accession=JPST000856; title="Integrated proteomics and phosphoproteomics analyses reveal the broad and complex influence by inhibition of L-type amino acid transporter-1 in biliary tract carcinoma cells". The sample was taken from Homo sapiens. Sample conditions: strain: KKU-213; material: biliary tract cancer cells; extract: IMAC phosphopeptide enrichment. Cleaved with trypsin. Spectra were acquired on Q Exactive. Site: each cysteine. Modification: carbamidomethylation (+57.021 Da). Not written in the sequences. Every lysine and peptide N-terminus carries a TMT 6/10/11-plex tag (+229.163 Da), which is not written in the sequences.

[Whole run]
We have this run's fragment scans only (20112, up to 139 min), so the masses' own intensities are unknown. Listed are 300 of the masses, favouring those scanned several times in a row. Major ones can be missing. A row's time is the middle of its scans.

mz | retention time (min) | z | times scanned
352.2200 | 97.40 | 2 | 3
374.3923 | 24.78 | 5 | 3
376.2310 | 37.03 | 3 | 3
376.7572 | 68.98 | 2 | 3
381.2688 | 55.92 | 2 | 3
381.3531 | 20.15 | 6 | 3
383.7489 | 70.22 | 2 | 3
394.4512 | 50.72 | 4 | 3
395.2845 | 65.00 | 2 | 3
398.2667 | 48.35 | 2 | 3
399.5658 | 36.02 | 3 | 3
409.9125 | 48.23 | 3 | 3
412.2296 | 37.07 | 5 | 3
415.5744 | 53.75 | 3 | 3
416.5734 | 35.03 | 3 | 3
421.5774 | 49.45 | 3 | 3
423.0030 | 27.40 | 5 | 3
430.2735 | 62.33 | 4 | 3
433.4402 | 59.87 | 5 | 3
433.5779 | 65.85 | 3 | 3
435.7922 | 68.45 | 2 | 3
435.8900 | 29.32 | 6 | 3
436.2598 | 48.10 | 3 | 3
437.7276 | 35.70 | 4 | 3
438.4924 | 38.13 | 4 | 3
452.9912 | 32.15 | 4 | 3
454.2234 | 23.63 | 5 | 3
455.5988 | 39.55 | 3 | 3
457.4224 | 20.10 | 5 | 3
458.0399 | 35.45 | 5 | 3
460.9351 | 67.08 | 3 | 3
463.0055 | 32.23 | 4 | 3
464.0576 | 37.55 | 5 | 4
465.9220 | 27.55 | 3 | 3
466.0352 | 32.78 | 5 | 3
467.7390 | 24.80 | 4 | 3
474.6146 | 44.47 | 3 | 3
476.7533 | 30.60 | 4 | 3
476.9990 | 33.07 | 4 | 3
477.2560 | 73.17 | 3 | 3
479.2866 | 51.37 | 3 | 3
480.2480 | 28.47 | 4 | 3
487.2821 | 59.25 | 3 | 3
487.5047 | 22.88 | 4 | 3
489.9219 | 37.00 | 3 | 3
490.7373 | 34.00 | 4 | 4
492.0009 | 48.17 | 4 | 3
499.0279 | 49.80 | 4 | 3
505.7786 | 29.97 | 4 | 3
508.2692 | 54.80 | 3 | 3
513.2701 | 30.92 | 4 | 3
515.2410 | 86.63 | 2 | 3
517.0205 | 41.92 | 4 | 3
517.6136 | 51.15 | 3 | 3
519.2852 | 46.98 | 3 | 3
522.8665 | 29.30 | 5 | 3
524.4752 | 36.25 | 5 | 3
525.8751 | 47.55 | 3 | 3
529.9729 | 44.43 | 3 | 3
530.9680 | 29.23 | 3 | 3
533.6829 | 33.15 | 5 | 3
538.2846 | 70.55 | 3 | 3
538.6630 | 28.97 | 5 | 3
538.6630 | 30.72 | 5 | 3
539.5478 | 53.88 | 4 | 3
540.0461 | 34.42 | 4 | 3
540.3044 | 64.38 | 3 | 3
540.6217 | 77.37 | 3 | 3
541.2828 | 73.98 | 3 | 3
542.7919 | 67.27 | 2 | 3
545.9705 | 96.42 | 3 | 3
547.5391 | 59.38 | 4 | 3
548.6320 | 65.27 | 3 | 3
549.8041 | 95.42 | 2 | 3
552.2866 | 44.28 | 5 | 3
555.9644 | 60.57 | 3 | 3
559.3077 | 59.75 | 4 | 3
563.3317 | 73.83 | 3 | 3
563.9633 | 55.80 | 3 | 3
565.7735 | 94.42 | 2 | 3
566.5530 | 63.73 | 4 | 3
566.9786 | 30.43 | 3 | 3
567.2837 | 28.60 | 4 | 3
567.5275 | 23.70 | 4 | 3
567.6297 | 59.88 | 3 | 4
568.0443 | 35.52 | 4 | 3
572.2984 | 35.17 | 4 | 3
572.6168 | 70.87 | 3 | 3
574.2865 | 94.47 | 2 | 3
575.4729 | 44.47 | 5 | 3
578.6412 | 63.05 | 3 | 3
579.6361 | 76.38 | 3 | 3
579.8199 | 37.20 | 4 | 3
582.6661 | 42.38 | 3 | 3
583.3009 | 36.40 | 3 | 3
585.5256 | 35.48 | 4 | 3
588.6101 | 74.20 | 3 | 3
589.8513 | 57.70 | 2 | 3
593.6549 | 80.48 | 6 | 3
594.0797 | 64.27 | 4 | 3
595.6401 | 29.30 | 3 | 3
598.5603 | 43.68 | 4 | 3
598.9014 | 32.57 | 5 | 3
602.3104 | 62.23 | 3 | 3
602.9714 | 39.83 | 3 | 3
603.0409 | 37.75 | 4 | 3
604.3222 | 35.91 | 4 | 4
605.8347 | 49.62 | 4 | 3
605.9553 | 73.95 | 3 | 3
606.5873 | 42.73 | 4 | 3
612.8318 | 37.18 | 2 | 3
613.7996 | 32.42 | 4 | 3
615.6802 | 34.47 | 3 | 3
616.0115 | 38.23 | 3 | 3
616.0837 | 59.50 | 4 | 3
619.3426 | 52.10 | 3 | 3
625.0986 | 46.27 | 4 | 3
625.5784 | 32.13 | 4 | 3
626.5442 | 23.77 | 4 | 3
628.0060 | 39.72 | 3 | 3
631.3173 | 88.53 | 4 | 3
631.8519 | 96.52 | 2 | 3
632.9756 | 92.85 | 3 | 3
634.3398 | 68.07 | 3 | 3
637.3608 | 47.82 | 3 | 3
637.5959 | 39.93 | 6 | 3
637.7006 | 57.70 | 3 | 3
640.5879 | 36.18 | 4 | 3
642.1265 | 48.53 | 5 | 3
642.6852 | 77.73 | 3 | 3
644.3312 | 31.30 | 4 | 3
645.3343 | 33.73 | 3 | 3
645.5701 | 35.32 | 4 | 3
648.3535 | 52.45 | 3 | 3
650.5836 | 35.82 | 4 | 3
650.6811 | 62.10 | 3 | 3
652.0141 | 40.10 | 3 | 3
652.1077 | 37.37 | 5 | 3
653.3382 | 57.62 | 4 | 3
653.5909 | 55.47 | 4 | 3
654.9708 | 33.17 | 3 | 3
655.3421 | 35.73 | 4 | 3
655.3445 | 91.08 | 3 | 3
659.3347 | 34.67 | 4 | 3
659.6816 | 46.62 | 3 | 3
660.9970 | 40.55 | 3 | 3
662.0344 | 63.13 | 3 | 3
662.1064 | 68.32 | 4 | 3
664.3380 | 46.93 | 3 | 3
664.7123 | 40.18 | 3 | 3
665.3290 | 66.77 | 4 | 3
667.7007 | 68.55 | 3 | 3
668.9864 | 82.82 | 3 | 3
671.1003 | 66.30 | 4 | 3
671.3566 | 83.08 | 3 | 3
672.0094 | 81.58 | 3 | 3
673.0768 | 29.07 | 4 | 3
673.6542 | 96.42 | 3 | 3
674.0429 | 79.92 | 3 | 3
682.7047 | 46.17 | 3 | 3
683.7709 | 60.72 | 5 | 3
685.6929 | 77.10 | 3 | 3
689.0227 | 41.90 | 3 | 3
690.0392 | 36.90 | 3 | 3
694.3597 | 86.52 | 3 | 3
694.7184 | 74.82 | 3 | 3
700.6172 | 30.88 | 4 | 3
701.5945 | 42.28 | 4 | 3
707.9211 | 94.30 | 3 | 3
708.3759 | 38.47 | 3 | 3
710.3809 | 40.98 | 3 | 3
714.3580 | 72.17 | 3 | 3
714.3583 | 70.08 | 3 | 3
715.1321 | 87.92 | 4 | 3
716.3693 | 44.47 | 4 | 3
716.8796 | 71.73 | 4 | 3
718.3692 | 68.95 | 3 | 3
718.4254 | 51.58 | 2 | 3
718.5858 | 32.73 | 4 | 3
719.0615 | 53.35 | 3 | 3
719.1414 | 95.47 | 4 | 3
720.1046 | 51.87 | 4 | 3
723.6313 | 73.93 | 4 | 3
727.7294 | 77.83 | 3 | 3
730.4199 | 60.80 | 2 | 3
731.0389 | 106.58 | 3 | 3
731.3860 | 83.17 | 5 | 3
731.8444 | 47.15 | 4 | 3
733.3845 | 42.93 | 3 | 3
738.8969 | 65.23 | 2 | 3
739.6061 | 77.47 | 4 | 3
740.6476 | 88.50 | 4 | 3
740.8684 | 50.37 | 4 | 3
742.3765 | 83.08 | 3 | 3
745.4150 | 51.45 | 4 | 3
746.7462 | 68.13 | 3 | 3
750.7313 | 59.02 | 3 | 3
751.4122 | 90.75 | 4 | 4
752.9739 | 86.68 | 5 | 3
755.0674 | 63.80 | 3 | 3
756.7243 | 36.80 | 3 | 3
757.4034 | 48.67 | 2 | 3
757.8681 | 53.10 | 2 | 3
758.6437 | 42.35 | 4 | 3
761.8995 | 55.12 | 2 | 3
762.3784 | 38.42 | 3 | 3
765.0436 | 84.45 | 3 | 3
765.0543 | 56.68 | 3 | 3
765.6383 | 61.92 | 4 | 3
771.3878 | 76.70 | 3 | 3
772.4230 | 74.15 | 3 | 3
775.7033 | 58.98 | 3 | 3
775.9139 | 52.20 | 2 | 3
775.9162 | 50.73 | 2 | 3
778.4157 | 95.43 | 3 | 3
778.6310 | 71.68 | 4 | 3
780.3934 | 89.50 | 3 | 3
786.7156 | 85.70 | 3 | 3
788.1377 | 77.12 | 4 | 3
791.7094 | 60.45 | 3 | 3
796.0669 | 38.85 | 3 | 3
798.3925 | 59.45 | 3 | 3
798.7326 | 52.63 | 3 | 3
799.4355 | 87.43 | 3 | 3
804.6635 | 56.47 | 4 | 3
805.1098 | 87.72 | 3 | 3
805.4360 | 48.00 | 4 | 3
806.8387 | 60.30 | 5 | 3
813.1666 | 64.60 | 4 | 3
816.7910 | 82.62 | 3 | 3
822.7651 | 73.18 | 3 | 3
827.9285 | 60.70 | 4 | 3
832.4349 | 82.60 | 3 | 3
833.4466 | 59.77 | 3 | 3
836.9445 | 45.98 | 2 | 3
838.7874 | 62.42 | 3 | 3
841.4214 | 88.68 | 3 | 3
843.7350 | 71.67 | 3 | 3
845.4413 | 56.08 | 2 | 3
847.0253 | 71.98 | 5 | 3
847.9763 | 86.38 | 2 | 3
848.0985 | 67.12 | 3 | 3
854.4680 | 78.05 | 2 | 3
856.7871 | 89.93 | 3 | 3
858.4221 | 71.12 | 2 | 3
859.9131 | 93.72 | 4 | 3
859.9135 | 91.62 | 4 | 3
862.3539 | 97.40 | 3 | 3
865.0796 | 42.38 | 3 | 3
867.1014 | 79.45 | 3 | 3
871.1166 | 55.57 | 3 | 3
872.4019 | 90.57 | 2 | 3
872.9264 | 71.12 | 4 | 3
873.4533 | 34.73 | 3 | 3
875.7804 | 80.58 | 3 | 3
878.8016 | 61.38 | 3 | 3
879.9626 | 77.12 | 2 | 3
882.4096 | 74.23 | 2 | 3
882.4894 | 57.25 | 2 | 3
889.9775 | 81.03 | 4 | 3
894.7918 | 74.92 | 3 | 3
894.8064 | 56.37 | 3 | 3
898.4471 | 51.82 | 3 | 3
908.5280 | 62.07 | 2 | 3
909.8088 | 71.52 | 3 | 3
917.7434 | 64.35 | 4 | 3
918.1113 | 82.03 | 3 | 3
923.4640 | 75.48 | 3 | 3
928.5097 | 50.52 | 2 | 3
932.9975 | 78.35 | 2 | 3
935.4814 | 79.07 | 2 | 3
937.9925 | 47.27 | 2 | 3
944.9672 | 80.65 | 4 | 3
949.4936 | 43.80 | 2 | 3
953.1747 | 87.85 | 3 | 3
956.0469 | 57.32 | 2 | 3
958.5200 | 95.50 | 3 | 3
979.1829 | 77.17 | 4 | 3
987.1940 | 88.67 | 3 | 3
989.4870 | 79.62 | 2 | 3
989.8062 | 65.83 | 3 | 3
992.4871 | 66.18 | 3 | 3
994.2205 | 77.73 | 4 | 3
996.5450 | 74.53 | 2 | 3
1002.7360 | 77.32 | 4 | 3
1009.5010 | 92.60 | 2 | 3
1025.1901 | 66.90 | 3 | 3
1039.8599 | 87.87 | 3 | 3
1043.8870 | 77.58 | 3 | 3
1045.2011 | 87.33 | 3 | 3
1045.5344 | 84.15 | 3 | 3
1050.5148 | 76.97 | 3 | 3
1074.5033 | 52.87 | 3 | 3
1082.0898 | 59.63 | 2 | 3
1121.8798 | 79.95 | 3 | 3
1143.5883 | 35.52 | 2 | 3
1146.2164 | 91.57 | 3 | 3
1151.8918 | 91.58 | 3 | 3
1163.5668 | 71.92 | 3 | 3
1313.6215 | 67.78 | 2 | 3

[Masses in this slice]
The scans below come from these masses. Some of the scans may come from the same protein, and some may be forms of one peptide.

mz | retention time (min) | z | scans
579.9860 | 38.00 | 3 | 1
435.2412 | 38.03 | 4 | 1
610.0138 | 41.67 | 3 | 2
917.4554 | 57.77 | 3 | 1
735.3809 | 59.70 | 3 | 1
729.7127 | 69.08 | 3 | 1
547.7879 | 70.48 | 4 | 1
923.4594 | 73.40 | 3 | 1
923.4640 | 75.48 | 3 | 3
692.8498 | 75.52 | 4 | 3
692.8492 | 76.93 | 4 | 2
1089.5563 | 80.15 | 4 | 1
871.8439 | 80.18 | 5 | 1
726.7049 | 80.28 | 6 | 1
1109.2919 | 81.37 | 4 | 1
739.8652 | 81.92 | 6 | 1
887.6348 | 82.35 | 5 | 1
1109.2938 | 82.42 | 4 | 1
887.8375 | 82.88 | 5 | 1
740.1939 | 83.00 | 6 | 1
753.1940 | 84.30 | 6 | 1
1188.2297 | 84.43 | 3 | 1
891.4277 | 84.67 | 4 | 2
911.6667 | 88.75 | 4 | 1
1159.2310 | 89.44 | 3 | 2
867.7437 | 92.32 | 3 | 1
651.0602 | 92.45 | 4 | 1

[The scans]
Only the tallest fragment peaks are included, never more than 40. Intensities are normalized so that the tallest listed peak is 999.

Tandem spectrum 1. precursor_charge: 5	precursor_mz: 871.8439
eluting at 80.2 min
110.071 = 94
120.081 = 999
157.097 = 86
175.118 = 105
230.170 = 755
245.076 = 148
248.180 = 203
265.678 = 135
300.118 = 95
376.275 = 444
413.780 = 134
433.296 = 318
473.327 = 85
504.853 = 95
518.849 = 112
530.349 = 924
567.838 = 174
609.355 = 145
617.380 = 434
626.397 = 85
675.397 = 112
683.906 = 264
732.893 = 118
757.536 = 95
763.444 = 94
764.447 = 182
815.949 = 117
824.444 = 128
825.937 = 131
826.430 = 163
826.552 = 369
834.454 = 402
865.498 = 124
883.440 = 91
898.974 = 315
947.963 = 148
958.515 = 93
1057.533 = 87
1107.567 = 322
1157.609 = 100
What each peak is: {"y_1": 376.275, "y_2": 433.296, "y_3": 530.349, "y_3^2": 265.678, "y_4": 617.380, "y_5": 764.447, "y_6": 865.498, "y_8": 1157.609, "y_16^2": 1107.567, "b_3": 757.536, "b_6^2": 567.838, "b_9^2": 732.893, "b_12^2": 883.440, "b_13^2": 947.963, "b_4-H3PO4": 826.552, "b_4-H3PO4^2": 413.780, "b_6-H3PO4^2": 518.849, "b_7-H2O^2": 609.355, "b_8-H3PO4^2": 626.397, "b_9-H3PO4^2": 683.906, "b_12-H3PO4^2": 834.454, "b_13-H3PO4^2": 898.974, "internal ED": 245.076, "internal PSD": 300.118, "imm F": 120.081, "whole tag": 230.170}
Interpretation: VKAS[Phospho]PITNDGEDEFVPSDGLDKDEYTFSPGK with an M+1 precursor
Match confidence: secure, 99%

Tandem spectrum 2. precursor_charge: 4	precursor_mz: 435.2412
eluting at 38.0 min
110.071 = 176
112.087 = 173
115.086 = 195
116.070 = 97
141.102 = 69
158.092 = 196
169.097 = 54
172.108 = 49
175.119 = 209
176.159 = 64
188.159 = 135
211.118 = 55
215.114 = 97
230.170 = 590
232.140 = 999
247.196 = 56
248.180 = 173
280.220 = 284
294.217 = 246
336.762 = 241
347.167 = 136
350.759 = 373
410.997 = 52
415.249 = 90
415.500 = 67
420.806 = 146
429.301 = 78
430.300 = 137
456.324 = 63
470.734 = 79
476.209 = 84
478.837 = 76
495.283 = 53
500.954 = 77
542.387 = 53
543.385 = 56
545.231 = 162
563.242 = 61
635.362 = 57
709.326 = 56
What each peak is: {"y_1": 175.119, "y_2": 232.140, "y_3": 347.167, "y_4": 476.209, "b_1^2": 294.217, "b_2^2": 350.759, "y_1-NH3": 158.092, "y_2-NH3": 215.114, "y_5-H3PO4": 545.231, "y_9-H3PO4^2": 470.734, "internal PA-CO": 141.102, "internal PA": 169.097, "imm R-NH3": 112.087, "whole tag": 230.170}
Interpretation: KLPAARS[Phospho]EDGR
Match confidence: secure, 99%

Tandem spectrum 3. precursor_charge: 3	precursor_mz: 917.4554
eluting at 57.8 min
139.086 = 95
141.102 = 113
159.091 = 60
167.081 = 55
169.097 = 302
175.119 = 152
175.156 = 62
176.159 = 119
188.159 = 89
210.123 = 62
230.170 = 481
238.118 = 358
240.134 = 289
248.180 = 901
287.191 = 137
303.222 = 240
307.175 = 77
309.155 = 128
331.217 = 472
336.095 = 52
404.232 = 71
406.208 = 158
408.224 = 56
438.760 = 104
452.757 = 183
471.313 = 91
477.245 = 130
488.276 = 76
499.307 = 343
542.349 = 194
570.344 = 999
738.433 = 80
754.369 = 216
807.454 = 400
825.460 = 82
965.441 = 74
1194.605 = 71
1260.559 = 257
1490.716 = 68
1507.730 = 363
What each peak is: {"y_1": 175.119, "b_1": 331.217, "b_3": 499.307, "b_4": 570.344, "b_6": 738.433, "b_7-H3PO4": 807.454, "a_1": 303.222, "a_3": 471.313, "a_4": 542.349, "internal PAA": 240.134, "internal PAS[Phospho]": 336.095, "internal PAAPA": 408.224, "imm W": 159.091, "whole tag": 230.170}
Interpretation: TPAAPAS[Phospho]PAAVPSEGSGGSTTGWRAR with an M+2 precursor
Match confidence: uncertain, 45%

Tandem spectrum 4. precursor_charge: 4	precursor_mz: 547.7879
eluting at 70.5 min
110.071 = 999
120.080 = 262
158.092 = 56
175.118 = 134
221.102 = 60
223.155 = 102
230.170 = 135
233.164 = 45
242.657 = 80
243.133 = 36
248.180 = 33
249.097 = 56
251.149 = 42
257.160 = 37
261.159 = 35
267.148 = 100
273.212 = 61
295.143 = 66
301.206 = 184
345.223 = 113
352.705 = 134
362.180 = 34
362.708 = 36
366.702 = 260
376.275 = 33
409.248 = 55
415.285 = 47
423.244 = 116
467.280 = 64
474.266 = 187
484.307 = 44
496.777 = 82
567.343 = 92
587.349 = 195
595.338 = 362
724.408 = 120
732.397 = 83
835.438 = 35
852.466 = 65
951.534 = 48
What each peak is: {"y_1": 175.118, "y_3": 345.223, "y_4": 474.266, "y_5": 587.349, "y_6": 724.408, "y_6^2": 362.708, "y_7": 852.466, "y_8": 951.534, "b_1": 301.206, "y_1-NH3": 158.092, "y_2-NH3": 257.160, "y_7-NH3": 835.438, "b_3-H3PO4": 467.280, "b_4-H3PO4": 595.338, "b_5-H3PO4": 732.397, "b_5-H3PO4^2": 366.702, "b_6-H3PO4^2": 423.244, "b_7-H3PO4^2": 496.777, "a_1": 273.212, "internal HI-CO": 223.155, "internal IF-CO": 233.164, "internal IE": 243.133, "internal HI": 251.149, "internal IF": 261.159, "internal FF-CO": 267.148, "internal FF": 295.143, "imm H": 110.071, "imm F": 120.080, "whole tag": 230.170}
Interpretation: APS[Phospho]QHIFFVQHIEAVR
Match confidence: secure, 99%

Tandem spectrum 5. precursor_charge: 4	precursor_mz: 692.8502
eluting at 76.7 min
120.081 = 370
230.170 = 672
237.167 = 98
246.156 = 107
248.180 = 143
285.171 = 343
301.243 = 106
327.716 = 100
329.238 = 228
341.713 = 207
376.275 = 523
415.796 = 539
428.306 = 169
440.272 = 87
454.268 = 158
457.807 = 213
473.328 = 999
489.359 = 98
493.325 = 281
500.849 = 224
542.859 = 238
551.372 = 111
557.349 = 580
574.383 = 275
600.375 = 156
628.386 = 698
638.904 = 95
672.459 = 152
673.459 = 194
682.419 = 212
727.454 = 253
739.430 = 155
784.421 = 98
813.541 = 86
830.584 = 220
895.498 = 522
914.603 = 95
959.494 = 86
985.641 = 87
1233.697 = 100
What each peak is: {"y_1": 376.275, "y_2": 473.328, "y_2^2": 237.167, "b_4": 914.603, "b_4^2": 457.807, "b_5": 985.641, "b_5^2": 493.325, "b_6^2": 542.859, "imm F": 120.081, "whole tag": 230.170}
Interpretation: KVVEAVNSDS[Phospho]DS[Phospho]EFGIPK
Match confidence: outside chance, 35%
Alternatives: KVVEAVNS[Phospho]DSDS[Phospho]EFGIPK (outside chance, 30%); KVVEAVNS[Phospho]DS[Phospho]DSEFGIPK (outside chance, 25%)

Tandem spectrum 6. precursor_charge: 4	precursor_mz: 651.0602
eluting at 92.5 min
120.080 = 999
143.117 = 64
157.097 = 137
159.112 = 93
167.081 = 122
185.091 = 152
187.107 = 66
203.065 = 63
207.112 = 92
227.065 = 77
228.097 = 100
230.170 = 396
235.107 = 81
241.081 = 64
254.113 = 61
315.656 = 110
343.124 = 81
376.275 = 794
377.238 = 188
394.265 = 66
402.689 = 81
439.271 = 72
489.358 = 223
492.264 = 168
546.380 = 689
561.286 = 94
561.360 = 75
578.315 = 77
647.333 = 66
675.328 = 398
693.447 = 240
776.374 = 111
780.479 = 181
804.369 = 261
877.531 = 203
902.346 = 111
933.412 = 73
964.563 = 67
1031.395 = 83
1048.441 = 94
What each peak is: {"y_1": 376.275, "y_2": 489.358, "y_3": 546.380, "y_4": 693.447, "y_5": 780.479, "y_6": 877.531, "y_6^2": 439.271, "y_7": 964.563, "b_1": 377.238, "b_2": 492.264, "b_5": 902.346, "b_6": 1031.395, "b_3-H3PO4": 561.286, "b_4-H3PO4": 675.328, "b_5-H3PO4": 804.369, "b_6-H3PO4": 933.412, "b_7-H3PO4": 1048.441, "internal SP-CO": 157.097, "internal SV-CO": 159.112, "internal SP-H2O": 167.081, "internal SP": 185.091, "internal SV": 187.107, "internal DS": 203.065, "internal FS-CO": 207.112, "internal FS": 235.107, "imm F": 120.080, "whole tag": 230.170}
Interpretation: FDS[Phospho]NEEDSASVFSPSFGLK
Match confidence: secure, 99%

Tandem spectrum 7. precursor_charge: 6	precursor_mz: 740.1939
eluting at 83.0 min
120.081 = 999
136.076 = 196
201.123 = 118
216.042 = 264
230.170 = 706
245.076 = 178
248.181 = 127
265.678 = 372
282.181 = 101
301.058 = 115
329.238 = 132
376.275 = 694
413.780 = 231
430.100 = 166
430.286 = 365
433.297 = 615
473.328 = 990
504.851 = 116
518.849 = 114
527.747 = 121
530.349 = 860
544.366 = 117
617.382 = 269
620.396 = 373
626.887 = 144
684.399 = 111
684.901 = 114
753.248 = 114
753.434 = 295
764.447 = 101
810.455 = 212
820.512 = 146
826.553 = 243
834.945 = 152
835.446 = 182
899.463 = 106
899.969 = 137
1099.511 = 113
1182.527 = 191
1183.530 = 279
What each peak is: {"y_1": 376.275, "y_2": 433.297, "y_3": 530.349, "y_3^2": 265.678, "y_4": 617.382, "y_5": 764.447, "b_1": 329.238, "b_4-H3PO4": 826.553, "b_4-H3PO4^2": 413.780, "b_6-H3PO4^2": 518.849, "b_8-H3PO4^2": 626.887, "b_9-H3PO4^2": 684.399, "b_12-H3PO4^2": 834.945, "b_13-H3PO4^2": 899.463, "internal ED": 245.076, "imm F": 120.081, "imm Y": 136.076, "whole tag": 230.170, "b_9-H3PO4^2 iso1": 684.901, "b_12-H3PO4^2 iso1": 835.446, "b_13-H3PO4^2 iso1": 899.969}
Interpretation: VKAS[Phospho]PITN[Deamidated]DGEDEFVPS[Phospho]DGLDKDEYTFSPGK with an M+1 precursor
Match confidence: probable, 90%

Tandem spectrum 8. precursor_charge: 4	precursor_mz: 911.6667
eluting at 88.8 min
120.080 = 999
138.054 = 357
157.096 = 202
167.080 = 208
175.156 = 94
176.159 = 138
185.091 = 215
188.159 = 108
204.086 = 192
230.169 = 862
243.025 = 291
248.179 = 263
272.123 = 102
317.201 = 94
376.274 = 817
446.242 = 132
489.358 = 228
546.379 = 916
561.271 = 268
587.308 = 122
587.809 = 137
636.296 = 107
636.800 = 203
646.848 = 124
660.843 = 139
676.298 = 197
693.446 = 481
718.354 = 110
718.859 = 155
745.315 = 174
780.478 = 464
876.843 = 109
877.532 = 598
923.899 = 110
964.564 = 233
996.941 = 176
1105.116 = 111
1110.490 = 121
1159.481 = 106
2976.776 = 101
What each peak is: {"y_1": 376.274, "y_2": 489.358, "y_3": 546.379, "y_4": 693.446, "y_5": 780.478, "y_6": 877.532, "y_7": 964.564, "b_1": 317.201, "b_2": 446.242, "b_3": 561.271, "b_4": 676.298, "b_7^2": 636.296, "b_5-H3PO4": 745.315, "b_7-H3PO4^2": 587.308, "b_8-H3PO4^2": 660.843, "b_9-H3PO4^2": 718.354, "internal SP-CO": 157.096, "internal SP-H2O": 167.080, "internal SP": 185.091, "internal SPS": 272.123, "imm F": 120.080, "whole tag": 230.169, "b_7-H3PO4^2 iso1": 587.809, "b_7^2 iso1": 636.800, "b_9-H3PO4^2 iso1": 718.859}
Interpretation: SEDDS[Phospho]AKFDSNEEDS[Phospho]ASVFSPSFGLK with an M+1 precursor
Match confidence: outside chance, 35%
Alternatives: SEDDS[Phospho]AKFDSNEEDSAS[Phospho]VFSPSFGLK with an M+1 precursor (outside chance, 35%); SEDDS[Phospho]AKFDS[Phospho]NEEDSASVFSPSFGLK with an M+1 precursor (outside chance, 25%)

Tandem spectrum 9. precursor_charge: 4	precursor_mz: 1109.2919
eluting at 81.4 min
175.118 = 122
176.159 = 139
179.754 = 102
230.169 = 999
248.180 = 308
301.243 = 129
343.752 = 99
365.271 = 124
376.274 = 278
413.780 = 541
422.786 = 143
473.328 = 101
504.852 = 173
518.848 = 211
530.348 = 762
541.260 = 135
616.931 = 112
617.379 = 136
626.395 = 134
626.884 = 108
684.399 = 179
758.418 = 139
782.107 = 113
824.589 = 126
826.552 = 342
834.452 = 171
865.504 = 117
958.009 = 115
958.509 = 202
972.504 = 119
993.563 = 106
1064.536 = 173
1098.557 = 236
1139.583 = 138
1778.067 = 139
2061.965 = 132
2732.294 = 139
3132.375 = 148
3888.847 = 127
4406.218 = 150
What each peak is: {"y_1": 376.274, "y_3": 530.348, "y_4": 617.379, "y_13^2": 958.009, "b_2^2": 343.752, "y_8-H2O": 1139.583, "y_16-H3PO4^2": 1098.557, "b_4-H3PO4": 826.552, "b_4-H3PO4^2": 413.780, "b_6-H3PO4^2": 518.848, "b_8-H3PO4^2": 626.395, "b_12-H3PO4^2": 834.452, "b_14-H3PO4^2": 972.504, "a_1": 301.243, "internal PITND": 541.260, "whole tag": 230.169, "y_13^2 iso1": 958.509}
Interpretation: VKAS[Phospho]PITNDGEDEFVPS[Phospho]DGLDKDEYTFSPGK
Match confidence: probable, 85%

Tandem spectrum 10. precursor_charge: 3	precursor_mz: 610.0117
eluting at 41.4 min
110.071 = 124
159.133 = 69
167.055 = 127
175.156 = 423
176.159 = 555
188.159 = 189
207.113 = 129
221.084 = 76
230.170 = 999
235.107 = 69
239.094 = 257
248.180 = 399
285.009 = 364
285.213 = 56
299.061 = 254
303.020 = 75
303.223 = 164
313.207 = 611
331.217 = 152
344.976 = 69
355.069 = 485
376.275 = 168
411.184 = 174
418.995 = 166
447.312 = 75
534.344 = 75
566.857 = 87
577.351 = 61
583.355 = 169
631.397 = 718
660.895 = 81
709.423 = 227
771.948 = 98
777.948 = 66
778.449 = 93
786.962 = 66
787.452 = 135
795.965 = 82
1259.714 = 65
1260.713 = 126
What each peak is: {"y_1": 376.275, "y_2": 447.312, "y_3": 534.344, "y_4": 631.397, "y_7^2": 566.857, "y_9^2": 660.895, "y_10^2": 709.423, "b_1": 411.184, "prec-H3PO4^3": 577.351, "whole tag": 230.170}
Interpretation: T[Phospho]PTSSGKPSAK
Match confidence: secure, 98%

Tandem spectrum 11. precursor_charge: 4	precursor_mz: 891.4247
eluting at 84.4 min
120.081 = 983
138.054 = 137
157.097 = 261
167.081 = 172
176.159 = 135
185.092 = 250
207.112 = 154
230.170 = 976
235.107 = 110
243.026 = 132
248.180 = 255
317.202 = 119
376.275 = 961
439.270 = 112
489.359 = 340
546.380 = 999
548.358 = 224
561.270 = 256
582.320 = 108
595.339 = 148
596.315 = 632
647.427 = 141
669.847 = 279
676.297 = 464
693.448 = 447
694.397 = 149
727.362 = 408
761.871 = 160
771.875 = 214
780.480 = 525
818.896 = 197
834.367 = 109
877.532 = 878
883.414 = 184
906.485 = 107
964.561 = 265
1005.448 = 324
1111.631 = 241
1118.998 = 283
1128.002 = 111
Relative to scan 6, this peptide measures about 961.46 Da heavier. The peaks in common include that scan's y_1, y_2, y_3, y_4, y_5, y_6, y_6^2 and y_7.
What each peak is: {"y_1": 376.275, "y_2": 489.359, "y_3": 546.380, "y_4": 693.448, "y_5": 780.480, "y_6": 877.532, "y_6^2": 439.270, "y_7": 964.561, "y_8": 1111.631, "b_1": 317.202, "b_3": 561.270, "b_4": 676.297, "b_6": 834.367, "b_7^2": 596.315, "b_8^2": 669.847, "b_9^2": 727.362, "b_10-H3PO4^2": 761.871, "b_11-H3PO4^2": 818.896, "b_12-H3PO4^2": 883.414, "b_14-H3PO4^2": 1005.448, "b_17-H3PO4^2": 1128.002, "internal SP-CO": 157.097, "internal SP-H2O": 167.081, "internal SP": 185.092, "internal FS-CO": 207.112, "internal FS": 235.107, "imm F": 120.081, "whole tag": 230.170}
Interpretation: SEDDSAKFDS[Phospho]NEEDSASVFSPSFGLK
Match confidence: secure, 99%

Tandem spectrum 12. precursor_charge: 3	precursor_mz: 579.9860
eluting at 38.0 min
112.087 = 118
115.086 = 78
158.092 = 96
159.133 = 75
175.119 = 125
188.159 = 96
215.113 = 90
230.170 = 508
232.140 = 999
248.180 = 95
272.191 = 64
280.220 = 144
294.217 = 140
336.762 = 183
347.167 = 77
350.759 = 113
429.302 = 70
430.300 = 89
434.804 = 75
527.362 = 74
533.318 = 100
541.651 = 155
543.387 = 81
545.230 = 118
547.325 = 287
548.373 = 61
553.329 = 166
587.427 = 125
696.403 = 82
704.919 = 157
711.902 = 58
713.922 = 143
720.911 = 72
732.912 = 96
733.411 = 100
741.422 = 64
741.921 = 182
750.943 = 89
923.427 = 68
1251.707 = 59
The same neutral mass as scan 2, in a different charge state and at about the same time. The peaks in common include scan 2's b_1^2, b_2^2, y_1, y_2 and y_3.
What each peak is: {"y_1": 175.119, "y_2": 232.140, "y_3": 347.167, "b_1": 587.427, "b_1^2": 294.217, "b_2^2": 350.759, "b_4^2": 434.804, "b_6^2": 548.373, "y_1-NH3": 158.092, "y_2-NH3": 215.113, "y_5-H3PO4": 545.230, "b_9-H3PO4^2": 704.919, "prec-H3PO4^3": 547.325, "imm R-NH3": 112.087, "whole tag": 230.170}
Interpretation: KLPAARS[Phospho]EDGR
Match confidence: secure, 99%

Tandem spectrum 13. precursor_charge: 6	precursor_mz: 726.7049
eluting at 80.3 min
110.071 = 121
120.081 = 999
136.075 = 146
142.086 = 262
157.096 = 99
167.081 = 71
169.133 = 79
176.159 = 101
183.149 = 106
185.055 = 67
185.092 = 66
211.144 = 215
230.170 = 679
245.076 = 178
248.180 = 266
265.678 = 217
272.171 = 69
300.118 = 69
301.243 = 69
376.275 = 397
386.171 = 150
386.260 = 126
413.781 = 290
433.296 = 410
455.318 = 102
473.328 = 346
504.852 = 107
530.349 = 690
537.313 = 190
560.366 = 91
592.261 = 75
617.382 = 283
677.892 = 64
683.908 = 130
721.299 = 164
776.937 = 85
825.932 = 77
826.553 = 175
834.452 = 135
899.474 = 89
What each peak is: {"y_1": 376.275, "y_2": 433.296, "y_3": 530.349, "y_3^2": 265.678, "y_4": 617.382, "b_11^2": 825.932, "b_4-H3PO4": 826.553, "b_4-H3PO4^2": 413.781, "b_9-H3PO4^2": 683.908, "b_11-H3PO4^2": 776.937, "b_12-H3PO4^2": 834.452, "a_1": 301.243, "internal PS-CO": 157.096, "internal PS-H2O": 167.081, "internal PI-CO": 183.149, "internal PS": 185.092, "internal PI": 211.144, "internal ED": 245.076, "internal PSD": 300.118, "imm F": 120.081, "imm Y": 136.075, "whole tag": 230.170}
Interpretation: VKAS[Phospho]PITNDGEDEFVPSDGLDKDEYTFSPGK with an M+1 precursor
Match confidence: probable, 90%

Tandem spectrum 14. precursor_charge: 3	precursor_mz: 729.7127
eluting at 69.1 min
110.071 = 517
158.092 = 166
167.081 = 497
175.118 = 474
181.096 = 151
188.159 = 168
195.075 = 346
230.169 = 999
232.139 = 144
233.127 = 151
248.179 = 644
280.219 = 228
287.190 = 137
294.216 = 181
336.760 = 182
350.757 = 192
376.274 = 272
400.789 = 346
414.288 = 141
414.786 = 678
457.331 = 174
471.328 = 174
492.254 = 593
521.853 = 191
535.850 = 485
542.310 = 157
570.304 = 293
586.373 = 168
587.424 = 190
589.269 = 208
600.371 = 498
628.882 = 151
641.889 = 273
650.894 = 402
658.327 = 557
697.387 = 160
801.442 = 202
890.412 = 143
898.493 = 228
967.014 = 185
What each peak is: {"y_1": 175.118, "y_2": 232.139, "y_4": 492.254, "b_1": 587.424, "b_1^2": 294.216, "b_2^2": 350.757, "b_3^2": 414.786, "b_4^2": 471.328, "b_5^2": 535.850, "b_6^2": 600.371, "b_7^2": 650.894, "y_1-NH3": 158.092, "y_6-H3PO4": 658.327, "y_8-H3PO4": 890.412, "b_7-H2O^2": 641.889, "whole tag": 230.169}
Interpretation: KLQLEETMPS[Phospho]PYGR
Match confidence: secure, 98%

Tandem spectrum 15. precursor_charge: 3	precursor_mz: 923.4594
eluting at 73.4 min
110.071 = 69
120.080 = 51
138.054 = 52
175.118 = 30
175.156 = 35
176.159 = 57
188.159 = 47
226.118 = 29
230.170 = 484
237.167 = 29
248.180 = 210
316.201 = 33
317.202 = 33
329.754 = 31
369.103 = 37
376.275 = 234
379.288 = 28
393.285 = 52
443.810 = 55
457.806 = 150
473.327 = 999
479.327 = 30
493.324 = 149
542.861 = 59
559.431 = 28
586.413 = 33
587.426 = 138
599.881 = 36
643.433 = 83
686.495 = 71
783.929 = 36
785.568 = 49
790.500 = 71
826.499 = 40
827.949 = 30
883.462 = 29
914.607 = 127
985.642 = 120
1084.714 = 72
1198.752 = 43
What each peak is: {"y_1": 376.275, "y_2": 473.327, "y_2^2": 237.167, "y_3": 586.413, "y_4": 643.433, "y_5": 790.500, "b_1": 587.426, "b_2": 686.495, "b_3": 785.568, "b_3^2": 393.285, "b_4": 914.607, "b_4^2": 457.806, "b_5": 985.642, "b_5^2": 493.324, "b_6": 1084.714, "b_6^2": 542.861, "b_7": 1198.752, "b_7^2": 599.881, "a_1": 559.431, "imm F": 120.080, "whole tag": 230.170}
Interpretation: KVVEAVNSDS[Phospho]DS[Phospho]EFGIPK
Match confidence: uncertain, 40%
Alternatives: KVVEAVNS[Phospho]DS[Phospho]DSEFGIPK (outside chance, 30%); KVVEAVNS[Phospho]DSDS[Phospho]EFGIPK (outside chance, 25%)

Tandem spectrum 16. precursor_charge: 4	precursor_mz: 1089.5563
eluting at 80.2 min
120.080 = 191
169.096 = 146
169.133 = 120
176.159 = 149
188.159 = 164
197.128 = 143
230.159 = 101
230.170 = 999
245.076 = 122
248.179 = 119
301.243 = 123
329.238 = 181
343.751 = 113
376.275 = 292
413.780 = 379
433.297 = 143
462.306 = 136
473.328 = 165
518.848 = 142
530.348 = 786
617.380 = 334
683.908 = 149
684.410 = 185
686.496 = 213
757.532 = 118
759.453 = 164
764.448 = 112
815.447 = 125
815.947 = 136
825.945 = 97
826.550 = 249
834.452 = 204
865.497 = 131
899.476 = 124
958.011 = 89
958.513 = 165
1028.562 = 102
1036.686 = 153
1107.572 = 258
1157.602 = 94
What each peak is: {"y_1": 376.275, "y_2": 433.297, "y_3": 530.348, "y_4": 617.380, "y_5": 764.448, "y_6": 865.497, "y_7": 1028.562, "y_8": 1157.602, "y_10^2": 815.447, "y_13^2": 958.011, "y_16^2": 1107.572, "b_1": 329.238, "b_2": 686.496, "b_2^2": 343.751, "b_3": 757.532, "b_4-H3PO4": 826.550, "b_4-H3PO4^2": 413.780, "b_5-H3PO4^2": 462.306, "b_6-H3PO4": 1036.686, "b_6-H3PO4^2": 518.848, "b_9-H3PO4^2": 683.908, "b_12-H3PO4^2": 834.452, "a_1": 301.243, "internal VP-CO": 169.133, "internal VP": 197.128, "internal ED": 245.076, "imm F": 120.080, "whole tag": 230.170, "b_9-H3PO4^2 iso1": 684.410, "y_10^2 iso1": 815.947, "y_13^2 iso1": 958.513}
Interpretation: VKAS[Phospho]PITNDGEDEFVPSDGLDKDEYTFSPGK with an M+1 precursor
Match confidence: secure, 98%

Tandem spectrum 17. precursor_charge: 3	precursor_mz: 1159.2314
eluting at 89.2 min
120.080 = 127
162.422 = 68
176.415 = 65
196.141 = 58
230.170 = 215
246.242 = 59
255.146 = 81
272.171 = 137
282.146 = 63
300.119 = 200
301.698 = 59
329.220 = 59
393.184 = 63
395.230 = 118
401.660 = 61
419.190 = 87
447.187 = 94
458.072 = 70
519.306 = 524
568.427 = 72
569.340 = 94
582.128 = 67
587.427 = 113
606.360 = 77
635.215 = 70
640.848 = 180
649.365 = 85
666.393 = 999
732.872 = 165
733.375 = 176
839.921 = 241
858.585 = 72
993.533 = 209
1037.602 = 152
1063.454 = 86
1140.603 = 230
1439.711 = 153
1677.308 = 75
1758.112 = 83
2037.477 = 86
What each peak is: {"y_2": 272.171, "y_5": 569.340, "y_6": 666.393, "y_9": 993.533, "y_10": 1140.603, "y_13": 1439.711, "b_1": 587.427, "b_5": 1037.602, "b_5^2": 519.306, "b_7^2": 640.848, "y_2-NH3": 255.146, "y_6-NH3": 649.365, "b_9-H3PO4^2": 732.872, "b_11-H3PO4^2": 839.921, "internal PPS": 282.146, "internal PSD": 300.119, "internal PPSL": 395.230, "internal FPSD": 447.187, "imm F": 120.080, "whole tag": 230.170, "b_9-H3PO4^2 iso1": 733.375}
Interpretation: KTSFDQDS[Phospho]DVDIFPSDFPTEPPSLPR
Match confidence: probable, 90%

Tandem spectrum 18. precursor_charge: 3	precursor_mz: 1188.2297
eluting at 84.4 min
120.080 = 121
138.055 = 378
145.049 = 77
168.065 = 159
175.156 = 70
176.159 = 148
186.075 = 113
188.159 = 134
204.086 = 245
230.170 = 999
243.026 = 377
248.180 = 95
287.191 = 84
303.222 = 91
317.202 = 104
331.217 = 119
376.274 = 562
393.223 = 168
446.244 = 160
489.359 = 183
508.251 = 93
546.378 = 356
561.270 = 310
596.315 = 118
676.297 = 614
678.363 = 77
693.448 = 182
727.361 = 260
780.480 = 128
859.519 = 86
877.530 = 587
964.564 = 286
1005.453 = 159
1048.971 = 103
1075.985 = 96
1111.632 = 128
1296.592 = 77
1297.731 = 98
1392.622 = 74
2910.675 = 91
Same neutral mass as scan 11, in a different charge state and at about the same time. Shared peaks include that scan's y_1, y_2, y_3, y_4, y_5, y_6, y_7 and y_8.
What each peak is: {"y_1": 376.274, "y_2": 489.359, "y_3": 546.378, "y_4": 693.448, "y_5": 780.480, "y_6": 877.530, "y_7": 964.564, "y_8": 1111.632, "y_10": 1297.731, "b_1": 317.202, "b_2": 446.244, "b_3": 561.270, "b_4": 676.297, "b_7^2": 596.315, "b_9^2": 727.361, "y_6-H2O": 859.519, "b_14-H3PO4^2": 1005.453, "b_15-H3PO4^2": 1048.971, "imm F": 120.080, "whole tag": 230.170}
Interpretation: SEDDSAKFDS[Phospho]NEEDSASVFSPSFGLK
Match confidence: probable, 90%
Alternatives: SEDDSAKFDSNEEDS[Phospho]ASVFSPSFGLK (outside chance, 5%)

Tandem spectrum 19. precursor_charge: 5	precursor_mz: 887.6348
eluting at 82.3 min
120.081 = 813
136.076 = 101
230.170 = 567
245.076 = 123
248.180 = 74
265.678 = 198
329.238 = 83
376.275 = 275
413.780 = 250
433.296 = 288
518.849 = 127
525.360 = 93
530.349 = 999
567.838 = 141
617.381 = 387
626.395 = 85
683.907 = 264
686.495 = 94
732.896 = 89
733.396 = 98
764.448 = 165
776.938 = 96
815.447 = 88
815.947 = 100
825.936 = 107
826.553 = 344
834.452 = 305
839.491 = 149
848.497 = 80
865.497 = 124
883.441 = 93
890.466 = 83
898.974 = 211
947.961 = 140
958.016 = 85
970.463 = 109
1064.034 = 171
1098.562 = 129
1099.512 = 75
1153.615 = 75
The same neutral mass as scan 9, in a different charge state. Shared peaks include that scan's y_1, y_3, y_4 and y_13^2.
What each peak is: {"y_1": 376.275, "y_2": 433.296, "y_3": 530.349, "y_3^2": 265.678, "y_4": 617.381, "y_5": 764.448, "y_6": 865.497, "y_10^2": 815.447, "y_13^2": 958.016, "b_1": 329.238, "b_2": 686.495, "b_6^2": 567.838, "b_9^2": 732.896, "b_12^2": 883.441, "b_13^2": 947.961, "y_16-H3PO4^2": 1098.562, "b_4-H3PO4": 826.553, "b_4-H3PO4^2": 413.780, "b_6-H3PO4^2": 518.849, "b_8-H3PO4^2": 626.395, "b_9-H3PO4^2": 683.907, "b_11-H3PO4^2": 776.938, "b_12-H3PO4^2": 834.452, "b_13-H3PO4^2": 898.974, "internal ED": 245.076, "imm F": 120.081, "imm Y": 136.076, "whole tag": 230.170, "b_9^2 iso1": 733.396, "y_10^2 iso1": 815.947}
Interpretation: VKAS[Phospho]PITNDGEDEFVPS[Phospho]DGLDKDEYTFSPGK
Match confidence: secure, 98%

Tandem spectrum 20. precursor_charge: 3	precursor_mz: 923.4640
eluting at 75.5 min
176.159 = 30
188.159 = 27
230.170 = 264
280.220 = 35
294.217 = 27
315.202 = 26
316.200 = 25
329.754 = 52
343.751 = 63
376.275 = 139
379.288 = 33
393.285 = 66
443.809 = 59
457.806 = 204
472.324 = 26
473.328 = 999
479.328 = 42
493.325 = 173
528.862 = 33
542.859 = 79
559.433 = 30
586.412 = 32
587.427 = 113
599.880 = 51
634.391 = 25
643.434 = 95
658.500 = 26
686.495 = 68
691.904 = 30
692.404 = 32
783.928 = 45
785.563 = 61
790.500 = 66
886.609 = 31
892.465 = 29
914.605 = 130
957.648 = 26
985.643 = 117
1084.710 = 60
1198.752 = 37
What each peak is: {"y_1": 376.275, "y_2": 473.328, "y_3": 586.412, "y_4": 643.434, "y_5": 790.500, "b_1": 587.427, "b_1^2": 294.217, "b_2": 686.495, "b_2^2": 343.751, "b_3": 785.563, "b_3^2": 393.285, "b_4": 914.605, "b_4^2": 457.806, "b_5": 985.643, "b_5^2": 493.325, "b_6": 1084.710, "b_6^2": 542.859, "b_7": 1198.752, "b_7^2": 599.880, "b_8-H3PO4^2": 634.391, "b_9-H3PO4^2": 691.904, "a_1": 559.433, "a_2": 658.500, "a_4": 886.609, "a_5": 957.648, "whole tag": 230.170, "b_9-H3PO4^2 iso1": 692.404}
Interpretation: KVVEAVNS[Phospho]DSDS[Phospho]EFGIPK
Match confidence: uncertain, 60%
Alternatives: KVVEAVNS[Phospho]DS[Phospho]DSEFGIPK (uncertain, 40%)

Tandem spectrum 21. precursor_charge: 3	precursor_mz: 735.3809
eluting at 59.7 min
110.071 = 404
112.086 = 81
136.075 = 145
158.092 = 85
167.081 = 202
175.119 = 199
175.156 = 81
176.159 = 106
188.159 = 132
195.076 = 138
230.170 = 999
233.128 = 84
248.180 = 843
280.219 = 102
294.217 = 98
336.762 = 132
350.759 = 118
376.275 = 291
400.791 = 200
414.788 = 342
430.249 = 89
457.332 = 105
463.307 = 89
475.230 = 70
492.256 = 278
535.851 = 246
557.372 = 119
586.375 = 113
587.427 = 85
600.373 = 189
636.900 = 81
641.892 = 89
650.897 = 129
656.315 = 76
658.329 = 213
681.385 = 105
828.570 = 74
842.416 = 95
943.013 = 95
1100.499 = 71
What each peak is: {"y_1": 175.119, "y_4": 492.256, "b_1": 587.427, "b_1^2": 294.217, "b_2^2": 350.759, "b_3": 828.570, "b_3^2": 414.788, "b_5^2": 535.851, "b_6^2": 600.373, "b_7^2": 650.897, "y_1-NH3": 158.092, "y_4-NH3": 475.230, "y_6-H3PO4": 658.329, "b_7-H2O^2": 641.892, "imm R-NH3": 112.086, "imm Y": 136.075, "whole tag": 230.170}
Interpretation: KLQLEETM[Oxidation]PS[Phospho]PYGR with an M+1 precursor
Match confidence: probable, 95%

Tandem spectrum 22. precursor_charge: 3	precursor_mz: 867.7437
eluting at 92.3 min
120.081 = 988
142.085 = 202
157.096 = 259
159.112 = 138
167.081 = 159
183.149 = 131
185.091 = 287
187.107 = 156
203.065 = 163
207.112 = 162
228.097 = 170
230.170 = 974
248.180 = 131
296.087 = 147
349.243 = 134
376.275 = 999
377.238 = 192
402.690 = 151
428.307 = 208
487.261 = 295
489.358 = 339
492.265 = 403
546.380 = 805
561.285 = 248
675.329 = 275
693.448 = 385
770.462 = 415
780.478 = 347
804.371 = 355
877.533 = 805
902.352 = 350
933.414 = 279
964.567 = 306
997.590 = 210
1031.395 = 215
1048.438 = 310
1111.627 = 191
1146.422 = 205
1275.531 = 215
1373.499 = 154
Same neutral mass as scan 6, at another charge and at about the same time. Recurring here: scan 6's b_6, y_1, y_2, y_3, y_4, y_5, y_6 and y_7.
What each peak is: {"y_1": 376.275, "y_2": 489.358, "y_3": 546.380, "y_4": 693.448, "y_5": 780.478, "y_6": 877.533, "y_7": 964.567, "y_8": 1111.627, "b_1": 377.238, "b_2": 492.265, "b_5": 902.352, "b_6": 1031.395, "b_7": 1146.422, "b_3-H3PO4": 561.285, "b_4-H3PO4": 675.329, "b_5-H3PO4": 804.371, "b_6-H3PO4": 933.414, "b_7-H3PO4": 1048.438, "b_10-H2O": 1373.499, "a_1": 349.243, "internal SP-CO": 157.096, "internal SV-CO": 159.112, "internal SP-H2O": 167.081, "internal SP": 185.091, "internal SV": 187.107, "internal DS": 203.065, "imm F": 120.081, "whole tag": 230.170}
Interpretation: FDS[Phospho]NEEDSASVFSPSFGLK
Match confidence: secure, 99%

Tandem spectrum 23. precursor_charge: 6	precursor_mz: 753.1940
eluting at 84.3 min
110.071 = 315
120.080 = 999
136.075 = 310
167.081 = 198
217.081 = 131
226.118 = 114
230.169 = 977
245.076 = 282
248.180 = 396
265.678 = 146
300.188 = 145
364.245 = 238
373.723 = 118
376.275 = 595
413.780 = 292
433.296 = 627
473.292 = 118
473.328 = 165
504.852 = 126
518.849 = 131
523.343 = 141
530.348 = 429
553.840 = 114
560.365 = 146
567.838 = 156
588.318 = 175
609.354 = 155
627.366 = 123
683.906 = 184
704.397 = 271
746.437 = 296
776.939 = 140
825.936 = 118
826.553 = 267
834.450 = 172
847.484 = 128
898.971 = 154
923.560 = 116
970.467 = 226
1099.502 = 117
Compared with scan 19, this peptide measures about 79.98 Da heavier. Shared peaks include that scan's b_6^2, y_1, y_2, y_3 and y_3^2.
What each peak is: {"y_1": 376.275, "y_2": 433.296, "y_3": 530.348, "y_3^2": 265.678, "b_6^2": 567.838, "y_4-H3PO4^2": 300.188, "y_5-H3PO4": 746.437, "y_5-H3PO4^2": 373.723, "y_6-H3PO4": 847.484, "b_4-H3PO4": 826.553, "b_4-H3PO4^2": 413.780, "b_6-H3PO4^2": 518.849, "b_7-H2O^2": 609.354, "b_9-H3PO4^2": 683.906, "b_11-H3PO4^2": 776.939, "b_12-H3PO4^2": 834.450, "b_13-H3PO4^2": 898.971, "internal ED-CO": 217.081, "internal ED": 245.076, "internal DK": 473.292, "internal DKD": 588.318, "imm F": 120.080, "imm Y": 136.075, "whole tag": 230.169}
Interpretation: VKAS[Phospho]PITNDGEDEFVPS[Phospho]DGLDKDEYTFS[Phospho]PGK
Match confidence: favoured, 75%
Alternatives: VKAS[Phospho]PITNDGEDEFVPSDGLDKDEY[Phospho]TFS[Phospho]PGK (outside chance, 10%)

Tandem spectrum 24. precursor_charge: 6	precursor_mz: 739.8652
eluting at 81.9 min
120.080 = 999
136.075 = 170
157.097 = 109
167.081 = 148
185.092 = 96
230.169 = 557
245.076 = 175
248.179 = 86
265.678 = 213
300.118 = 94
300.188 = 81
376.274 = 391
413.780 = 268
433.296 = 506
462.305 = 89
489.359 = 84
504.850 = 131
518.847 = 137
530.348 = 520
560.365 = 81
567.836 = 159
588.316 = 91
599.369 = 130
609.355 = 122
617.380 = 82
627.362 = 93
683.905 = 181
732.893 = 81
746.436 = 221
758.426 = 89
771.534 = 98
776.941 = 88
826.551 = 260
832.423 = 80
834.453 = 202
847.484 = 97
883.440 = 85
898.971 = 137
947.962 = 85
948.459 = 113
Same neutral mass as scan 19, in a different charge state and at about the same time. A modification may sit on another residue here, which would move the fragments between the two sites. Recurring here: that scan's b_6^2, b_9^2, b_12^2, b_13^2, y_1, y_2, y_3 and y_3^2.
What each peak is: {"y_1": 376.274, "y_2": 433.296, "y_3": 530.348, "y_3^2": 265.678, "b_6^2": 567.836, "b_9^2": 732.893, "b_12^2": 883.440, "b_13^2": 947.962, "y_4-H3PO4": 599.369, "y_4-H3PO4^2": 300.188, "y_5-H3PO4": 746.436, "y_6-H3PO4": 847.484, "b_4-H3PO4": 826.551, "b_4-H3PO4^2": 413.780, "b_5-H3PO4^2": 462.305, "b_6-H3PO4^2": 518.847, "b_7-H2O^2": 609.355, "b_9-H3PO4^2": 683.905, "b_11-H3PO4^2": 776.941, "b_12-H3PO4^2": 834.453, "b_13-H3PO4^2": 898.971, "internal PS-CO": 157.097, "internal PS-H2O": 167.081, "internal PS": 185.092, "internal ED": 245.076, "internal PSD": 300.118, "internal DKD": 588.316, "imm F": 120.080, "imm Y": 136.075, "whole tag": 230.169, "b_13^2 iso1": 948.459}
Interpretation: VKAS[Phospho]PITNDGEDEFVPSDGLDKDEYTFS[Phospho]PGK
Match confidence: probable, 85%

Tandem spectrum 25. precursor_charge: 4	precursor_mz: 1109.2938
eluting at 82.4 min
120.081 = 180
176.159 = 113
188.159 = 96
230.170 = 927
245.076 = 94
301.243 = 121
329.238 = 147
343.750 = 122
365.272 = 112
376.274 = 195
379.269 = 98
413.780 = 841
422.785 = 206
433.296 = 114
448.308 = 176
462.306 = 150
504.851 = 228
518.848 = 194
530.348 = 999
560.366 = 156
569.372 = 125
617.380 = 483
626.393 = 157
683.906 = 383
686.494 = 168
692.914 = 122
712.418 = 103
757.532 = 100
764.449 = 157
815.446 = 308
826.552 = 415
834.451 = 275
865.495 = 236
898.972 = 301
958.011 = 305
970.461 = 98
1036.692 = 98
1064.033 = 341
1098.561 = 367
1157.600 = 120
Same neutral mass as scan 24, in a different charge state. A modification may sit on another residue here, which would move the fragments between the two sites. Shared peaks include that scan's y_1, y_2 and y_3.
What each peak is: {"y_1": 376.274, "y_2": 433.296, "y_3": 530.348, "y_4": 617.380, "y_5": 764.449, "y_6": 865.495, "y_8": 1157.600, "y_10^2": 815.446, "y_13^2": 958.011, "b_1": 329.238, "b_2": 686.494, "b_2^2": 343.750, "b_3": 757.532, "b_3^2": 379.269, "y_16-H3PO4^2": 1098.561, "b_4-H3PO4": 826.552, "b_4-H3PO4^2": 413.780, "b_5-H3PO4^2": 462.306, "b_6-H3PO4": 1036.692, "b_6-H3PO4^2": 518.848, "b_7-H3PO4^2": 569.372, "b_8-H3PO4^2": 626.393, "b_9-H3PO4^2": 683.906, "b_10-H3PO4^2": 712.418, "b_12-H3PO4^2": 834.451, "b_13-H3PO4^2": 898.972, "a_1": 301.243, "internal ED": 245.076, "imm F": 120.081, "whole tag": 230.170}
Interpretation: VKAS[Phospho]PITNDGEDEFVPS[Phospho]DGLDKDEYTFSPGK
Match confidence: secure, 99%

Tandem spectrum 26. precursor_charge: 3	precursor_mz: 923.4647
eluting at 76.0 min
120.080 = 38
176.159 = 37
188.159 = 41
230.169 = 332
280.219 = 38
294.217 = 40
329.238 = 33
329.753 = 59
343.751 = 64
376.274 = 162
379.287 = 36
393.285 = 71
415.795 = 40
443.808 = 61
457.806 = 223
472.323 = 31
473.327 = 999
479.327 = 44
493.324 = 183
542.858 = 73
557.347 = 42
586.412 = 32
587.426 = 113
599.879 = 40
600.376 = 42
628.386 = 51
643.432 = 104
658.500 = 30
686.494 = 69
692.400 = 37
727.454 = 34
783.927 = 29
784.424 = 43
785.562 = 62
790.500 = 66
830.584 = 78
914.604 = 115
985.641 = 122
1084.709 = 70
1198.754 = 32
What each peak is: {"y_1": 376.274, "y_2": 473.327, "y_3": 586.412, "y_4": 643.432, "y_5": 790.500, "b_1": 587.426, "b_1^2": 294.217, "b_2": 686.494, "b_2^2": 343.751, "b_3": 785.562, "b_3^2": 393.285, "b_4": 914.604, "b_4^2": 457.806, "b_5": 985.641, "b_5^2": 493.324, "b_6": 1084.709, "b_6^2": 542.858, "b_7": 1198.754, "b_7^2": 599.879, "b_9-NH3^2": 692.400, "a_2": 658.500, "imm F": 120.080, "whole tag": 230.169, "b_7^2 iso1": 600.376}
Interpretation: KVVEAVNSDS[Phospho]DS[Phospho]EFGIPK
Match confidence: uncertain, 40%
Alternatives: KVVEAVNS[Phospho]DS[Phospho]DSEFGIPK (outside chance, 30%); KVVEAVNS[Phospho]DSDS[Phospho]EFGIPK (outside chance, 30%)

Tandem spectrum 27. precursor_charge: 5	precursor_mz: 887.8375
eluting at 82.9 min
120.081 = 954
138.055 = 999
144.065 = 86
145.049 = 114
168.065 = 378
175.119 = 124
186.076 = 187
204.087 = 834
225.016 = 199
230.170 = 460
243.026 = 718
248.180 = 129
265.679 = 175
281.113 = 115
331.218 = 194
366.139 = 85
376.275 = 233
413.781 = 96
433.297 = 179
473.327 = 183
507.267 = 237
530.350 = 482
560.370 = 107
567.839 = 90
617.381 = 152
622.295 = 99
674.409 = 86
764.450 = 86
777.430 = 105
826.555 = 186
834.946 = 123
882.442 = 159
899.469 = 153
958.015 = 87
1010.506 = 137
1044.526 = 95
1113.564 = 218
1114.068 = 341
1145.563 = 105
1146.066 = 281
What each peak is: {"y_1": 376.275, "y_2": 433.297, "y_3": 530.350, "y_3^2": 265.679, "y_4": 617.381, "y_5": 764.450, "y_13^2": 958.015, "b_6^2": 567.839, "b_4-H3PO4": 826.555, "b_4-H3PO4^2": 413.781, "imm F": 120.081, "whole tag": 230.170}
Interpretation: VKAS[Phospho]PITNDGEDEFVPS[Phospho]DGLDKDEYTFSPGK with an M+1 precursor
Match confidence: outside chance, 35%
Alternatives: VKAS[Phospho]PIT[Phospho]NDGEDEFVPSDGLDKDEYTFSPGK with an M+1 precursor (outside chance, 20%); VKAS[Phospho]PITNDGEDEFVPSDGLDKDEYT[Phospho]FSPGK with an M+1 precursor (outside chance, 15%); VKAS[Phospho]PITNDGEDEFVPSDGLDKDEY[Phospho]TFSPGK with an M+1 precursor (outside chance, 15%)

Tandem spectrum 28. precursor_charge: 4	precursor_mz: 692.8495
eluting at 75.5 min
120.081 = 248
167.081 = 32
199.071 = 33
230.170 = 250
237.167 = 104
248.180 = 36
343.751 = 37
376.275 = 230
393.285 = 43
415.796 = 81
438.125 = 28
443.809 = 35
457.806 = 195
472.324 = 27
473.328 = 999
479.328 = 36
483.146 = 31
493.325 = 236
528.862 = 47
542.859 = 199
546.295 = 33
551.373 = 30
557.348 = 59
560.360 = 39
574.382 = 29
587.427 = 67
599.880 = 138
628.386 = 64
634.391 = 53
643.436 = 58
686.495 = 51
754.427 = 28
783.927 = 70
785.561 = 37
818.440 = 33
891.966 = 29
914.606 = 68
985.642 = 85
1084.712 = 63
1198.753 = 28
What each peak is: {"y_1": 376.275, "y_2": 473.328, "y_2^2": 237.167, "y_4": 643.436, "b_1": 587.427, "b_2": 686.495, "b_2^2": 343.751, "b_3": 785.561, "b_3^2": 393.285, "b_4": 914.606, "b_4^2": 457.806, "b_5": 985.642, "b_5^2": 493.325, "b_6": 1084.712, "b_6^2": 542.859, "b_7": 1198.753, "b_7^2": 599.880, "b_8-H3PO4^2": 634.391, "imm F": 120.081, "whole tag": 230.170}
Interpretation: KVVEAVNS[Phospho]DSDS[Phospho]EFGIPK
Match confidence: uncertain, 50%
Alternatives: KVVEAVNS[Phospho]DS[Phospho]DSEFGIPK (uncertain, 45%); KVVEAVNSDS[Phospho]DS[Phospho]EFGIPK (outside chance, 5%)

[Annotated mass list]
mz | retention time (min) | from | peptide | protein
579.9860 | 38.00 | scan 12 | KLPAARS[Phospho]EDGR | PLCD3
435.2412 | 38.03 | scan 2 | KLPAARS[Phospho]EDGR | PLCD3
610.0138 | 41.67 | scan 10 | T[Phospho]PTSSGKPSAK | TOP2B
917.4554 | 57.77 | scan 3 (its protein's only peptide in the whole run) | TPAAPAS[Phospho]PAAVPSEGSGGSTTGWRAR with an M+2 precursor (only a guess) | CENPB, if the peptide is right (rests on one peptide)
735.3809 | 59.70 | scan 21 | KLQLEETM[Oxidation]PS[Phospho]PYGR with an M+1 precursor | TOP2B
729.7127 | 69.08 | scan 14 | KLQLEETMPS[Phospho]PYGR | TOP2B
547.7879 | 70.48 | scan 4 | APS[Phospho]QHIFFVQHIEAVR | PLCD3
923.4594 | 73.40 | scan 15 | KVVEAVNSDS[Phospho]DS[Phospho]EFGIPK (site uncertain) | TOP2B
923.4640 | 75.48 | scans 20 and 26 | KVVEAVNS[Phospho]DSDS[Phospho]EFGIPK (site uncertain) | TOP2B
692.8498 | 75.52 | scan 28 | KVVEAVNS[Phospho]DSDS[Phospho]EFGIPK (site uncertain) | TOP2B
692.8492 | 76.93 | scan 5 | KVVEAVNSDS[Phospho]DS[Phospho]EFGIPK (site uncertain) | TOP2B
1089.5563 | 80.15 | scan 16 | VKAS[Phospho]PITNDGEDEFVPSDGLDKDEYTFSPGK with an M+1 precursor | TOP2B
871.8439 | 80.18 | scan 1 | VKAS[Phospho]PITNDGEDEFVPSDGLDKDEYTFSPGK with an M+1 precursor | TOP2B
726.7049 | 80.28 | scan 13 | VKAS[Phospho]PITNDGEDEFVPSDGLDKDEYTFSPGK with an M+1 precursor | TOP2B
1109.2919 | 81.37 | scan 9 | VKAS[Phospho]PITNDGEDEFVPS[Phospho]DGLDKDEYTFSPGK | TOP2B
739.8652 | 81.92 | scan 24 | VKAS[Phospho]PITNDGEDEFVPSDGLDKDEYTFS[Phospho]PGK | TOP2B
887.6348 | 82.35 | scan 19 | VKAS[Phospho]PITNDGEDEFVPS[Phospho]DGLDKDEYTFSPGK | TOP2B
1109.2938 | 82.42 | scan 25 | VKAS[Phospho]PITNDGEDEFVPS[Phospho]DGLDKDEYTFSPGK | TOP2B
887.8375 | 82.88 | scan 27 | VKAS[Phospho]PITNDGEDEFVPS[Phospho]DGLDKDEYTFSPGK with an M+1 precursor (site uncertain) | TOP2B
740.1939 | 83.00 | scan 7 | VKAS[Phospho]PITN[Deamidated]DGEDEFVPS[Phospho]DGLDKDEYTFSPGK with an M+1 precursor | TOP2B
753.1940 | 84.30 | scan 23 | VKAS[Phospho]PITNDGEDEFVPS[Phospho]DGLDKDEYTFS[Phospho]PGK (site uncertain) | TOP2B
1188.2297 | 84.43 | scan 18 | SEDDSAKFDS[Phospho]NEEDSASVFSPSFGLK (site uncertain) | TOP2B
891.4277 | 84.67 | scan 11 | SEDDSAKFDS[Phospho]NEEDSASVFSPSFGLK | TOP2B
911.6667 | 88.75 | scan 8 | SEDDS[Phospho]AKFDSNEEDS[Phospho]ASVFSPSFGLK with an M+1 precursor (site uncertain) | TOP2B
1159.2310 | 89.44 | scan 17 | KTSFDQDS[Phospho]DVDIFPSDFPTEPPSLPR | TOP2B
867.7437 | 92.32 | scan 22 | FDS[Phospho]NEEDSASVFSPSFGLK | TOP2B
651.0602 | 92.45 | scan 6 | FDS[Phospho]NEEDSASVFSPSFGLK | TOP2B

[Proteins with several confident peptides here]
- Scans 1, 5, 6, 7, 8, 9, 10, 11, 13, 14, 15, 16, 17, 18, 19, 20, 21, 22, 23, 24, 25, 26, 27 and 28: 7 peptides of DNA topoisomerase 2-beta (TOP2B, Q02880). These scans cover residues 1227-1240, 1317-1327, 1397-1427, 1457-1482, 1515-1532 and 1574-1599 of its 1626 residues.
- Scans 2, 4 and 12: 2 peptides of 1-phosphatidylinositol 4,5-bisphosphate phosphodiesterase delta-3 (PLCD3, Q8N3E9). These scans cover residues 103-118 and 483-493 of its 789 residues.